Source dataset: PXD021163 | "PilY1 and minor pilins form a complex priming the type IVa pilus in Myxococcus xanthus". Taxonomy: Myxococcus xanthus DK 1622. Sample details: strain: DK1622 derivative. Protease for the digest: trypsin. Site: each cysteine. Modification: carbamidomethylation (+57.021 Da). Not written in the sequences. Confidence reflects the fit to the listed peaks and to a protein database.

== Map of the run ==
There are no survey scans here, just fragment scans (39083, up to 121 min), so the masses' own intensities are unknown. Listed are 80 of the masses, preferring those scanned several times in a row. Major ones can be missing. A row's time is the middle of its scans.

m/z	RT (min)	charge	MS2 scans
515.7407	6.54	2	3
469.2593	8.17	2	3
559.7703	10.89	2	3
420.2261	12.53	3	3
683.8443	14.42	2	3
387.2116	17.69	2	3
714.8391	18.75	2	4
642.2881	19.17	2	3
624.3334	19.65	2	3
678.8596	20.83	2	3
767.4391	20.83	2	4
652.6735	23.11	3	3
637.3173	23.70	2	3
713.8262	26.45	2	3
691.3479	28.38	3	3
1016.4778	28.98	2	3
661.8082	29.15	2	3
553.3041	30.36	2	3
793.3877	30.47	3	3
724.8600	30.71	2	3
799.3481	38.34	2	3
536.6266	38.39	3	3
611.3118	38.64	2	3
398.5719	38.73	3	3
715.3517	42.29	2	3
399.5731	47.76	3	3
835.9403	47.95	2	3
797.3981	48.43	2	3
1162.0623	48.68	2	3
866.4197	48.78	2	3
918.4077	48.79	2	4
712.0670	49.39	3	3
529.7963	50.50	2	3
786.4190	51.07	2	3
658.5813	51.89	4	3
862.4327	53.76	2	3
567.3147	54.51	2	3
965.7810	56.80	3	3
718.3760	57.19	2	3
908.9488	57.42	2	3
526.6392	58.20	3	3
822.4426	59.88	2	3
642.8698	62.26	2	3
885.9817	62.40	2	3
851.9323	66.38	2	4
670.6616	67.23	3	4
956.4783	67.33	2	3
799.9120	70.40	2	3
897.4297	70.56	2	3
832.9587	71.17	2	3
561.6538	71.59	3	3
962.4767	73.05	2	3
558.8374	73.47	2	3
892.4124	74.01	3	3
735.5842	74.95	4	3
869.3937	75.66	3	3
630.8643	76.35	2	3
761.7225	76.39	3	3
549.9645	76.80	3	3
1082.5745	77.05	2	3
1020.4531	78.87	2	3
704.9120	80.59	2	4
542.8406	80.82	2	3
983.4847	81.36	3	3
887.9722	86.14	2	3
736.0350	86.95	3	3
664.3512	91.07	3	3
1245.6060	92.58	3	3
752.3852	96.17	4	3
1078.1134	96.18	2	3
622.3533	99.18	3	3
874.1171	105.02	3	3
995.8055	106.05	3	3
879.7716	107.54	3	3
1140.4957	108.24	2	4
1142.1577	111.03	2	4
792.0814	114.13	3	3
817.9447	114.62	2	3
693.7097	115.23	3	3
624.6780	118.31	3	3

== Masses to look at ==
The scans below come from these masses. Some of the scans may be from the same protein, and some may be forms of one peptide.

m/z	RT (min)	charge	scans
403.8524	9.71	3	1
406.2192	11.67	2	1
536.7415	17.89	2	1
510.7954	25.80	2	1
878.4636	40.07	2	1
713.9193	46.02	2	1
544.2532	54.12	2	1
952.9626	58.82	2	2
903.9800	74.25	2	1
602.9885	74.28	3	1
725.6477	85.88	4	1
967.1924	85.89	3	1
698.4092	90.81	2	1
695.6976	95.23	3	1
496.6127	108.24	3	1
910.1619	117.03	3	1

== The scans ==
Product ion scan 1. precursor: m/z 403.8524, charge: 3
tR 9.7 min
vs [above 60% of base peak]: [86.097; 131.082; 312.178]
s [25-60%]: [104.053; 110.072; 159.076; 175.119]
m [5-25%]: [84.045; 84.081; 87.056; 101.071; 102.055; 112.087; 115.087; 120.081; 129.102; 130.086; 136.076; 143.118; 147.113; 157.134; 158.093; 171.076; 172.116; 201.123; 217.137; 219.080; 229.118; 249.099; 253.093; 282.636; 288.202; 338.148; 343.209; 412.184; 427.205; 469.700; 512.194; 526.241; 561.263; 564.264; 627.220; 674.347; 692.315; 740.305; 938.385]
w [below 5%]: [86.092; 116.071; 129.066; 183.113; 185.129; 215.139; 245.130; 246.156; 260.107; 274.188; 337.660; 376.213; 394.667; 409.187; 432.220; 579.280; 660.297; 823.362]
ID: SALDMQHDHR
P(correct): 99%
Next best: none close
Fragment ions: 84.045 imm Q-NH3, 86.097 imm L/I, 101.071 imm Q, 104.053 imm M, 110.072 imm H, 112.087 imm R-NH3, 131.082 a(2), 157.134 internal-AL-CO, 158.093 y(1)-NH3, 159.076 b(2), 175.119 y(1), 185.129 internal-AL, 201.123 internal-LD-CO, 229.118 internal-LD, 253.093 internal-HD, 260.107 internal-MQ, 282.636 y(4)^2, 312.178 y(2), 337.660 y(5)-H2O^2, 338.148 y(5)-NH3^2, 412.184 y(6)^2, 427.205 y(3), 469.700 y(7)^2, 512.194 internal-DMQH, 526.241 y(8)^2, 564.264 y(4), 823.362 y(6), 938.385 y(7)

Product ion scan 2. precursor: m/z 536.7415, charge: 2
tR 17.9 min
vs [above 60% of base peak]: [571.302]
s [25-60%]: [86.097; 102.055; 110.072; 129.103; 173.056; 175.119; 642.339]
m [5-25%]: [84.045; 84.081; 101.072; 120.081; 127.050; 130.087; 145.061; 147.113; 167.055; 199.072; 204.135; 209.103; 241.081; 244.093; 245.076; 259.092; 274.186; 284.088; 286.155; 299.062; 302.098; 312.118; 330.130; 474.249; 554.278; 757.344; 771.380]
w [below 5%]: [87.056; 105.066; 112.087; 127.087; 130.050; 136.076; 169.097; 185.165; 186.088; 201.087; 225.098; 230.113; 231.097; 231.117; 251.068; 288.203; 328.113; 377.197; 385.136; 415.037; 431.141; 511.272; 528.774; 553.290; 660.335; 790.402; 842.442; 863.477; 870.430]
ID: GDEEAPPAMR
P(correct): 99%
Next best: none close
Fragment ions: 84.045 imm E-H2O, 102.055 imm E, 112.087 imm R-NH3, 145.061 a(2), 169.097 internal-AP, 173.056 b(2), 175.119 y(1), 201.087 internal-EA, 231.097 internal-EE-CO, 241.081 internal-EE-H2O, 245.076 internal-DE, 259.092 internal-EE, 284.088 b(3)-H2O, 286.155 y(5)^2, 302.098 b(3), 312.118 internal-EEA-H2O, 330.130 internal-EEA, 377.197 y(3), 431.141 b(4), 474.249 y(4), 554.278 y(5)-NH3, 571.302 y(5), 642.339 y(6), 771.380 y(7)

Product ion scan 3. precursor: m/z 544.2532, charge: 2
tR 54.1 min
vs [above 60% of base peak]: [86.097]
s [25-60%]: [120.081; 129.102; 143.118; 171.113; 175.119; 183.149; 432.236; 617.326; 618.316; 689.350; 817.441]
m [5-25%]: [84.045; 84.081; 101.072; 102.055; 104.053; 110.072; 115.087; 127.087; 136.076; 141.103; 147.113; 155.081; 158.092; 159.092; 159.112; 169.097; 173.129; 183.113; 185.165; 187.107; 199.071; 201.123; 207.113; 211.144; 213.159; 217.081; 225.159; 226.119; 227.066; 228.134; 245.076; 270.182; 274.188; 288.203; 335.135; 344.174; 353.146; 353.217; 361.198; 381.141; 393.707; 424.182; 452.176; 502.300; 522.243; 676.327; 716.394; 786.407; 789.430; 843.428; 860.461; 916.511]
ID: EDGPAWAWR
P(correct): 99%
Next best: none close
Fragment ions: 84.045 imm E-H2O, 102.055 a(1), 158.092 y(1)-NH3, 159.092 imm W, 175.119 y(1), 217.081 a(2), 226.119 internal-GPA, 227.066 b(2)-H2O, 245.076 b(2), 344.174 y(2)-NH3, 361.198 y(2), 381.141 b(4)-H2O, 393.707 y(6)^2, 432.236 y(3), 452.176 b(5)-H2O, 618.316 y(4), 689.350 y(5), 786.407 y(6), 843.428 y(7)

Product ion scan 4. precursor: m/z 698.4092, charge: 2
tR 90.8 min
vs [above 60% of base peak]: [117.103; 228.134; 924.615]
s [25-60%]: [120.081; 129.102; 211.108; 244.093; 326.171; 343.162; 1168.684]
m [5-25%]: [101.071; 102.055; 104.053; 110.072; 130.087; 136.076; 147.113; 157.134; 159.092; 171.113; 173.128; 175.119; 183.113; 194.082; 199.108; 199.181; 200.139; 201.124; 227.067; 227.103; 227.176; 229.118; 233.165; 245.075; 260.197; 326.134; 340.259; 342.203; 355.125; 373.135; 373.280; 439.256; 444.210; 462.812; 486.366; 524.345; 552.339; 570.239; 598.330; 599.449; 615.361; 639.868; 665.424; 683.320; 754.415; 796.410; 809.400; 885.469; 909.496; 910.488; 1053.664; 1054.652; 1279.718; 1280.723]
ID: VQDEPEVLLLLK
P(correct): 50%
Next best: VQDEPEVLLILK (50%)
Fragment ions, taking the likeliest candidate: 101.071 imm Q, 102.055 imm E, 129.102 y(1)-H2O, 130.087 y(1)-NH3, 147.113 y(1), 199.108 internal-EP-CO, 199.181 internal-LL-CO, 200.139 a(2), 201.124 internal-EV-CO, 211.108 b(2)-NH3, 227.067 internal-DE-H2O, 227.103 internal-EP, 227.176 internal-LL, 228.134 b(2), 229.118 internal-EV, 244.093 internal-QD, 245.075 internal-DE, 260.197 y(2), 326.134 b(3)-NH3, 326.171 internal-PEV, 340.259 internal-LLL, 342.203 internal-EVL, 343.162 b(3), 355.125 internal-QDE-H2O, 373.135 internal-QDE, 373.280 y(3), 439.256 internal-PEVL, 462.812 y(8)^2, 486.366 y(4), 552.339 internal-PEVLL, 599.449 y(5), 639.868 y(11)-H2O^2, 665.424 internal-PEVLLL, 924.615 y(8), 1053.664 y(9), 1168.684 y(10), 1279.718 y(11)-NH3, 1280.723 y(11)-NH3+i

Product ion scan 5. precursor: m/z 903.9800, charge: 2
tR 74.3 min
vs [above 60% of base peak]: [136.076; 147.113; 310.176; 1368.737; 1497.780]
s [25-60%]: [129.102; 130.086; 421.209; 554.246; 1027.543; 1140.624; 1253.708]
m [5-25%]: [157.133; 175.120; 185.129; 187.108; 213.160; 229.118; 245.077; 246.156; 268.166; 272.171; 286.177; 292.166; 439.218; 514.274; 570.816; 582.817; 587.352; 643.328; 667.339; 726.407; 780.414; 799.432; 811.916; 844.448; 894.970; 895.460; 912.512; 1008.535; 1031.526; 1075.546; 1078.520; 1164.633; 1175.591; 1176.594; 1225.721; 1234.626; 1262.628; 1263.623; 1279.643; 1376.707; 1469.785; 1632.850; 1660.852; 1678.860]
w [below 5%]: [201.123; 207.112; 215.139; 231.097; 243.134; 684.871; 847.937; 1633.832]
ID: LATELDRLDLIDEYK
P(correct): 99%
Next best: none close
Fragment ions: 129.102 y(1)-H2O, 130.086 y(1)-NH3, 136.076 imm Y, 147.113 y(1), 157.133 a(2), 185.129 b(2), 201.123 internal-LD-CO, 215.139 internal-EL-CO, 229.118 internal-LD, 231.097 internal-TE, 243.134 internal-EL, 245.077 internal-DE, 268.166 b(3)-H2O, 286.177 b(3), 292.166 y(2)-H2O, 310.176 y(2), 421.209 y(3)-H2O, 439.218 y(3), 514.274 b(9)^2, 554.246 y(4), 570.816 b(10)^2, 582.817 y(9)^2, 643.328 b(6), 684.871 b(12)^2, 780.414 y(6), 799.432 b(7), 811.916 y(13)^2, 894.970 precursor-H2O^2, 895.460 precursor-NH3^2, 912.512 b(8), 1008.535 y(8), 1027.543 b(9), 1140.624 b(10), 1164.633 y(9), 1225.721 a(11), 1253.708 b(11), 1262.628 y(10)-NH3, 1279.643 y(10), 1368.737 b(12), 1469.785 a(13), 1497.780 b(13), 1632.850 a(14), 1660.852 b(14)

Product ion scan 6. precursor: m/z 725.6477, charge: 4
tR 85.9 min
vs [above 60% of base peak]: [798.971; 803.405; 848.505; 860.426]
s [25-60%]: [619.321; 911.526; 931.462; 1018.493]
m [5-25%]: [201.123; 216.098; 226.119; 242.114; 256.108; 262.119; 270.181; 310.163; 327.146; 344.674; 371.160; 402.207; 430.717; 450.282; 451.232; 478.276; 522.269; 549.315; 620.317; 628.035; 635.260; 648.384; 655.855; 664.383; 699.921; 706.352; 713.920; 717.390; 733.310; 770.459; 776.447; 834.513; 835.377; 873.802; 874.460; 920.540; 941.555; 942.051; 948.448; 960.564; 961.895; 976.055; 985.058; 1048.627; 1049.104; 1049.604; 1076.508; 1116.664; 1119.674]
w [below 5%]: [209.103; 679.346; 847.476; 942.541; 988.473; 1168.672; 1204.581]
ID: VGLAHAVQALRPGGVLGVWSAGPSPAFER
P(correct): 99%
Next best: none close
Fragment ions: 209.103 internal-AH, 216.098 internal-SAG, 226.119 y(3)^2, 242.114 internal-GPS, 270.181 b(3), 310.163 y(5)^2, 344.674 y(6)-H2O^2, 402.207 y(7)^2, 430.717 y(8)^2, 450.282 a(5), 451.232 y(3), 478.276 b(5), 522.269 y(4), 549.315 b(6), 619.321 y(5), 628.035 b(19)^3, 648.384 b(7), 664.383 b(14)^2, 706.352 y(6), 713.920 b(15)^2, 770.459 b(16)^2, 776.447 b(8), 798.971 b(17)^2, 803.405 y(7), 847.476 b(9), 848.505 b(18)^2, 860.426 y(8), 931.462 y(9), 941.555 b(19)^2, 942.051 b(19)^2+i, 942.541 b(10)-H2O, 960.564 b(10), 976.055 b(20)-H2O^2, 985.058 b(20)^2, 1018.493 y(10), 1116.664 b(11), 1204.581 y(11)

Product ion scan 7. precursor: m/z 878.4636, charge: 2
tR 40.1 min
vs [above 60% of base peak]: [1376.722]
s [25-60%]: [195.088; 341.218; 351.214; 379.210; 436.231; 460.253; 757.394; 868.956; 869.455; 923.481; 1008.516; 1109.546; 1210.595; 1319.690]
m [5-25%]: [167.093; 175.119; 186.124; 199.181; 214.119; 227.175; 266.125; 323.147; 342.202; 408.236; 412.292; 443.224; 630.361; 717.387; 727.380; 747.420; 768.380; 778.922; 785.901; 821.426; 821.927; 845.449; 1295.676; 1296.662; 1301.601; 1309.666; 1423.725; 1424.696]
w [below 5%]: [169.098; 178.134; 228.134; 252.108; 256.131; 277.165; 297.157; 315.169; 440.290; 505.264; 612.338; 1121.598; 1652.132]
ID: IAGHGPTLYQSGLPSTR isolated at M+1
P(correct): 99%
Next best: none close
Fragment ions: 167.093 internal-GH-CO, 175.119 y(1), 195.088 internal-GH, 252.108 internal-GHG, 256.131 internal-GPT, 266.125 internal-AGH, 323.147 internal-AGHG, 351.214 a(4), 379.210 b(4), 408.236 a(5), 436.231 b(5), 443.224 y(4)-NH3, 460.253 y(4), 630.361 y(6), 717.387 y(7), 747.420 b(8), 757.394 y(14)^2, 785.901 y(15)^2, 821.426 y(16)^2, 821.927 y(16)^2+i, 845.449 y(8), 868.956 precursor-H2O^2, 869.455 precursor-NH3^2, 1008.516 y(9), 1121.598 y(10), 1295.676 b(13), 1319.690 y(12), 1376.722 y(13)

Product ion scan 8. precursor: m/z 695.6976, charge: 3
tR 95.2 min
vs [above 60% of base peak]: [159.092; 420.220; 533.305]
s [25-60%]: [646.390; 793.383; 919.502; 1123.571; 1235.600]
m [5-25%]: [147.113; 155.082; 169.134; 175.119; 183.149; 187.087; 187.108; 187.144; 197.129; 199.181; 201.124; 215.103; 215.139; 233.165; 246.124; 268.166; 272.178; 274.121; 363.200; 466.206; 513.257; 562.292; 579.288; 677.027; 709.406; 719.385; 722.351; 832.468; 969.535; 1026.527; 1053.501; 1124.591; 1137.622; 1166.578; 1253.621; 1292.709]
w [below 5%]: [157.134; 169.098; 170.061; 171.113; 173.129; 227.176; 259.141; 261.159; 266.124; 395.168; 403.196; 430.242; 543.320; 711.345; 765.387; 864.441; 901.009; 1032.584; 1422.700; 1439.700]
ID: VDIAEGHAPYLSWILGSTR
P(correct): 99%
Next best: none close
Fragment ions: 159.092 imm W, 169.098 internal-AP, 171.113 internal-LG, 173.129 internal-LS-CO, 175.119 y(1), 187.108 a(2), 199.181 internal-IL-CO, 201.124 internal-LS, 215.103 b(2), 227.176 internal-IL, 246.124 internal-SW-CO, 259.141 y(2)-NH3, 266.124 internal-GHA, 274.121 internal-SW, 363.200 y(3), 395.168 internal-AEGH, 403.196 y(4)-NH3, 420.220 y(4), 533.305 y(5), 646.390 y(6), 711.345 b(13)-H2O^2, 722.351 b(7), 765.387 a(8), 793.383 b(8), 832.468 y(7), 919.502 y(8), 1032.584 y(9), 1053.501 b(10), 1166.578 b(11), 1235.600 b(12)-H2O, 1253.621 b(12), 1292.709 y(11), 1439.700 b(13)

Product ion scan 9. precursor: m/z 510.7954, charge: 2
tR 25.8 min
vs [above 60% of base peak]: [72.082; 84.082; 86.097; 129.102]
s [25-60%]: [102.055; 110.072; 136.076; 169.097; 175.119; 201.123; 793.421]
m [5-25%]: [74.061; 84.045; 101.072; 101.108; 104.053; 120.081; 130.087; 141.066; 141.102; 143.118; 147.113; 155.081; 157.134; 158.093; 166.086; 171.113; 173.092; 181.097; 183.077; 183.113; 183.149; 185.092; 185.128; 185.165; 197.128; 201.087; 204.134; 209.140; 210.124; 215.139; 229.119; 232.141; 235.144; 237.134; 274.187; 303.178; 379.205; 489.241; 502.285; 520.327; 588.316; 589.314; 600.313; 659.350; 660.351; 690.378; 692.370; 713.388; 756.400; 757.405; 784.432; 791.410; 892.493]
ID: KVTGDFVVR
P(correct): 99%
Next best: none close
Fragment ions: 72.082 imm V, 74.061 imm T, 84.082 imm K-NH3, 101.108 a(1), 120.081 imm F, 158.093 y(1)-NH3, 175.119 y(1), 274.187 y(2), 502.285 precursor-NH3^2, 520.327 y(4), 692.370 y(6), 793.421 y(7), 892.493 y(8)

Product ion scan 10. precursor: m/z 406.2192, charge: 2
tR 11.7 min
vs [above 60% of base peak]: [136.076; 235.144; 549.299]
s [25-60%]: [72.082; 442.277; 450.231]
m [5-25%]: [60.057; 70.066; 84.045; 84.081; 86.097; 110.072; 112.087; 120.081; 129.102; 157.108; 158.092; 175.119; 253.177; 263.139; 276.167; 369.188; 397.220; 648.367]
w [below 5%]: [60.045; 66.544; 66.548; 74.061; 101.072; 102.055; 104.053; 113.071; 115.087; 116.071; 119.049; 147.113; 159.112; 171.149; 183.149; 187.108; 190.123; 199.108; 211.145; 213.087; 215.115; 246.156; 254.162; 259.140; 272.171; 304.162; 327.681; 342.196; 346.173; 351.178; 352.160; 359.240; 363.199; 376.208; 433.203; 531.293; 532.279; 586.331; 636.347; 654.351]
ID: YVVSSTR
P(correct): 99%
Next best: none close
Fragment ions: 60.045 imm S, 72.082 imm V, 74.061 imm T, 112.087 imm R-NH3, 136.076 imm Y, 157.108 y(1)-H2O, 158.092 y(1)-NH3, 159.112 internal-VS-CO, 175.119 y(1), 187.108 internal-VS, 235.144 a(2), 259.140 y(2)-NH3, 263.139 b(2), 276.167 y(2), 346.173 y(3)-NH3, 363.199 y(3), 433.203 y(4)-NH3, 450.231 y(4), 531.293 y(5)-H2O, 549.299 y(5), 648.367 y(6)

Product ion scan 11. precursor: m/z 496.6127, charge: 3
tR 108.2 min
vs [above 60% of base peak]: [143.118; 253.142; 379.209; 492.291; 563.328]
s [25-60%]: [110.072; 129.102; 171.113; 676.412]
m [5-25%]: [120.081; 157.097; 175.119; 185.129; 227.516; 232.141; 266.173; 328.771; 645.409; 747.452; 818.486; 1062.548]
ID: GIVGVEDAALALFGR
P(correct): 99%
Next best: none close
Fragment ions: 120.081 imm F, 129.102 internal-VG-CO, 143.118 a(2), 157.097 internal-VG, 171.113 b(2), 175.119 y(1), 185.129 internal-AL, 232.141 y(2), 379.209 y(3), 492.291 y(4), 563.328 y(5), 676.412 y(6), 747.452 y(7), 818.486 y(8), 1062.548 y(10)

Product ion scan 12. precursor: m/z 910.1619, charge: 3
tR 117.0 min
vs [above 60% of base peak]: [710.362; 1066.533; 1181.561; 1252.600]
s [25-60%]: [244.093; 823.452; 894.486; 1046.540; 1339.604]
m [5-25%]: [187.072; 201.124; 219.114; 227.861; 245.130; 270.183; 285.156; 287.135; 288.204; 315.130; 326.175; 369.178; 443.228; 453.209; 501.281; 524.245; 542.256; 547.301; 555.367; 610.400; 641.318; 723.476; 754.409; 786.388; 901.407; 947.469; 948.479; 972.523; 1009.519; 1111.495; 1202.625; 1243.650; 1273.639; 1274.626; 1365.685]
ID: GEGAGVAVLKPLSLALADGDAIYCVIR
P(correct): 99%
Next best: none close
Fragment ions: 187.072 b(2), 201.124 internal-LS, 244.093 b(3), 270.183 internal-VAV, 285.156 internal-GAGV, 287.135 a(4), 288.204 y(2), 315.130 b(4), 453.209 b(6)-H2O, 524.245 b(7)-H2O, 542.256 b(7), 547.301 y(4), 641.318 b(8), 710.362 y(5), 754.409 b(9), 823.452 y(6), 894.486 y(7), 1009.519 y(8), 1066.533 y(9), 1181.561 y(10), 1252.600 y(11), 1365.685 y(12)

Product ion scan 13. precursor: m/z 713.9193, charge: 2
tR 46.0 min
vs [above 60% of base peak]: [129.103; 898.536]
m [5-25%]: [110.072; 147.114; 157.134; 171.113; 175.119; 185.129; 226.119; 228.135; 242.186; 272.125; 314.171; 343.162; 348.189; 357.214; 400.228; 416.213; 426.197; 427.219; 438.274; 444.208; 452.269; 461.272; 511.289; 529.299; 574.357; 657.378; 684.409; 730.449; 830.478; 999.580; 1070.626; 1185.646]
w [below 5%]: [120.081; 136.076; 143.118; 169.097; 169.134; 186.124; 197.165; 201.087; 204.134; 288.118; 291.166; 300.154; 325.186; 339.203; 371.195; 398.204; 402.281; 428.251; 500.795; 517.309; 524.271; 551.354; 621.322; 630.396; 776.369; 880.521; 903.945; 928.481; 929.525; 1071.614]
ID: LKDATPAGVLLGSGK
P(correct): 99%
Next best: none close
Fragment ions: 129.103 y(1)-H2O, 147.114 y(1), 186.124 y(2)-H2O, 204.134 y(2), 226.119 internal-PAG, 228.135 internal-AGV, 242.186 b(2), 288.118 internal-DAT, 291.166 y(3), 325.186 internal-PAGV, 339.203 b(3)-H2O, 348.189 y(4), 357.214 b(3), 416.213 internal-KDAT, 428.251 b(4), 438.274 internal-PAGVL, 461.272 y(5), 511.289 b(5)-H2O, 529.299 b(5), 551.354 internal-PAGVLL, 574.357 y(6), 657.378 y(14)^2, 730.449 y(8), 880.521 y(10)-H2O, 898.536 y(10), 999.580 y(11), 1070.626 y(12), 1185.646 y(13)

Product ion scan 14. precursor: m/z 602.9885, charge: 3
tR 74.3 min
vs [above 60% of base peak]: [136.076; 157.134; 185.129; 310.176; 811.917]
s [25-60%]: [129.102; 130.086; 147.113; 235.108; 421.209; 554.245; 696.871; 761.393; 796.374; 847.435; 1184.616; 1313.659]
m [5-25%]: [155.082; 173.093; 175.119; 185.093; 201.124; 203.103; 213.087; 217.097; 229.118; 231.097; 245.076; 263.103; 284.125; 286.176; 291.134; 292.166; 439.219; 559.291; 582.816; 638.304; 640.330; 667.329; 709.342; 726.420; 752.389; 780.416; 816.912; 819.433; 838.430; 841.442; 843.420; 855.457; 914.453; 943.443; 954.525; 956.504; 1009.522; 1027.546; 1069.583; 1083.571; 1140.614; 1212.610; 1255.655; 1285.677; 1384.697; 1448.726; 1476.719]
Same neutral mass as scan 5, at another charge and at about the same time. Recurring here: that scan's b(9), y(1), y(2), y(3), y(4), y(6), y(9)^2 and y(13)^2.
ID: LATELDRLDLIDEYK
P(correct): 99%
Next best: none close
Fragment ions: 129.102 y(1)-H2O, 130.086 y(1)-NH3, 136.076 imm Y, 147.113 y(1), 155.082 internal-AT-H2O, 157.134 a(2), 173.093 internal-AT, 185.129 b(2), 201.124 internal-LD-CO, 203.103 internal-TE-CO, 213.087 internal-TE-H2O, 229.118 internal-LD, 231.097 internal-TE, 245.076 internal-DE, 286.176 b(3), 292.166 y(2)-H2O, 310.176 y(2), 421.209 y(3)-H2O, 439.219 y(3), 554.245 y(4), 582.816 y(9)^2, 640.330 y(10)^2, 667.329 y(5), 696.871 y(11)^2, 752.389 y(12)-H2O^2, 761.393 y(12)^2, 780.416 y(6), 811.917 y(13)^2, 838.430 y(14)-H2O^2, 847.435 y(14)^2, 1009.522 b(9)-H2O, 1027.546 b(9)

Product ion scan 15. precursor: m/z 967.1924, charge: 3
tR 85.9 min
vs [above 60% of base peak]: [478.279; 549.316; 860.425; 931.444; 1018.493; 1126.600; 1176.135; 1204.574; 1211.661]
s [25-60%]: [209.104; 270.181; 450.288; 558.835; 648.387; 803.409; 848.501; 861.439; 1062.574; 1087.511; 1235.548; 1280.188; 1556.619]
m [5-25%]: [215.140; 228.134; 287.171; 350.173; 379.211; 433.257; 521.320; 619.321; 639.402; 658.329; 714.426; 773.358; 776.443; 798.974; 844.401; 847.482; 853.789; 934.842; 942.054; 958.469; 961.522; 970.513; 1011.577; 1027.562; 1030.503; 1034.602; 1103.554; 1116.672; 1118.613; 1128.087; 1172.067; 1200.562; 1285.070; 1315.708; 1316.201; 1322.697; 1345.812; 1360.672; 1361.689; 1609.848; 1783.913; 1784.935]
Same neutral mass as scan 6, at another charge and at about the same time. The peaks in common include scan 6's b(11), b(17)^2, b(18)^2, y(5), y(7), y(8), y(10) and y(11).
ID: VGLAHAVQALRPGGVLGVWSAGPSPAFER
P(correct): 99%
Next best: none close
Fragment ions: 209.104 internal-AH, 228.134 internal-VQ, 270.181 b(3), 379.211 internal-GLAH, 478.279 b(5), 521.320 a(6), 549.316 b(6), 558.835 b(11)^2, 619.321 y(5), 648.387 b(7), 776.443 b(8), 798.974 b(17)^2, 803.409 y(7), 847.482 b(9), 848.501 b(18)^2, 860.425 y(8), 961.522 precursor-NH3^3, 970.513 y(19)^2, 1011.577 b(21)-H2O^2, 1018.493 y(10), 1062.574 y(21)^2, 1116.672 b(11), 1126.600 y(22)^2, 1176.135 y(23)^2, 1204.574 y(11), 1211.661 y(24)^2, 1280.188 y(25)^2, 1315.708 y(26)^2, 1316.201 y(26)^2+i, 1360.672 y(13), 1783.913 y(18)

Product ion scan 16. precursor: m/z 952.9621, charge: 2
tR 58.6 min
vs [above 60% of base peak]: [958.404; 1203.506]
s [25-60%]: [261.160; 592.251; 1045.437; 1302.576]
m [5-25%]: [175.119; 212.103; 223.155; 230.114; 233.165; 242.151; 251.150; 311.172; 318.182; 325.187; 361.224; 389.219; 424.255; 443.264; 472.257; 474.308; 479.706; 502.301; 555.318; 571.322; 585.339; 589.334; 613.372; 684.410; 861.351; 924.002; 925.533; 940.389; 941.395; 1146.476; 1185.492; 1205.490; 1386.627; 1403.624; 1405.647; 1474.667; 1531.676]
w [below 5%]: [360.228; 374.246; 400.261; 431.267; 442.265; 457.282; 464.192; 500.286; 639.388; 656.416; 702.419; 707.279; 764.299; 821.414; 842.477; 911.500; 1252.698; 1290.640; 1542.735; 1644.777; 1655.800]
ID: LFLGATVGTSPPGDGACER
P(correct): 99%
Next best: none close
Fragment ions: 175.119 y(1), 212.103 internal-GAT-H2O, 230.114 internal-GAT, 233.165 a(2), 242.151 internal-LGA, 261.160 b(2), 318.182 internal-FLG, 374.246 b(3), 389.219 internal-FLGA, 431.267 b(4), 464.192 y(3), 474.308 a(5), 479.706 y(9)^2, 502.301 b(5), 585.339 b(6)-H2O, 592.251 y(5), 684.410 b(7)-H2O, 702.419 b(7), 707.279 y(6), 764.299 y(7), 842.477 b(9)-H2O, 861.351 y(8), 940.389 y(9)-H2O, 941.395 y(9)-H2O+i, 958.404 y(9), 1045.437 y(10), 1146.476 y(11), 1185.492 y(12)-H2O, 1203.506 y(12), 1302.576 y(13), 1403.624 y(14), 1474.667 y(15), 1531.676 y(16), 1644.777 y(17)

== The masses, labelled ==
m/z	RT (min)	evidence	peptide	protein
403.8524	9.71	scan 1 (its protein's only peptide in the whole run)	SALDMQHDHR	histidine kinase (Q1DDS4) (rests on one peptide)
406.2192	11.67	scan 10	YVVSSTR	RibD domain protein (Q1DBF7)
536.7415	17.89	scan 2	GDEEAPPAMR	RibD domain protein (Q1DBF7)
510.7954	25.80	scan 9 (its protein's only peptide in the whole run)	KVTGDFVVR	DUF2381 family protein (Q1D9Q3) (rests on one peptide)
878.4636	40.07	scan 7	IAGHGPTLYQSGLPSTR isolated at M+1	RibD domain protein (Q1DBF7)
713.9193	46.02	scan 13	LKDATPAGVLLGSGK	RibD domain protein (Q1DBF7)
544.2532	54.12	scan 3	EDGPAWAWR	Glycosyl transferase family 51 domain-containing protein (Q1DEA3)
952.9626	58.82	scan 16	LFLGATVGTSPPGDGACER	Glycosyl transferase family 51 domain-containing protein (Q1DEA3)
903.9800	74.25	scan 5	LATELDRLDLIDEYK	RibD domain protein (Q1DBF7)
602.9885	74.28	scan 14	LATELDRLDLIDEYK	RibD domain protein (Q1DBF7)
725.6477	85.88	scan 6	VGLAHAVQALRPGGVLGVWSAGPSPAFER	Spermidine synthase (Q1D276)
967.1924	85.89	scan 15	VGLAHAVQALRPGGVLGVWSAGPSPAFER	Spermidine synthase (Q1D276)
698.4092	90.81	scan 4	VQDEPEVLLLLK (I or L uncertain)	cutA
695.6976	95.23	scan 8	VDIAEGHAPYLSWILGSTR	cutA
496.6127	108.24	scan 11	GIVGVEDAALALFGR	Glycosyl transferase family 51 domain-containing protein (Q1DEA3)
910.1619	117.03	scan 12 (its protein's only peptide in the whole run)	GEGAGVAVLKPLSLALADGDAIYCVIR	Polyketide synthase type I (Q1D3S5) (rests on one peptide)

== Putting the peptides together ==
- Scans 2, 5, 7, 10, 13 and 14: 5 peptides of RibD domain protein (MXAN_1766, Q1DBF7). These scans cover residues 61-70, 82-88, 110-139 and 146-162 of its 185 residues.
- Scans 3, 11 and 16: 3 peptides of Glycosyl transferase family 51 domain-containing protein (MXAN_0754, Q1DEA3). These scans cover residues 99-126 and 173-187 of its 256 residues.
- Scans 4 and 8: 2 peptides of Divalent ion tolerance protein (cutA, Q1D2U2). These scans cover residues 49-60 and 87-105 of its 108 residues.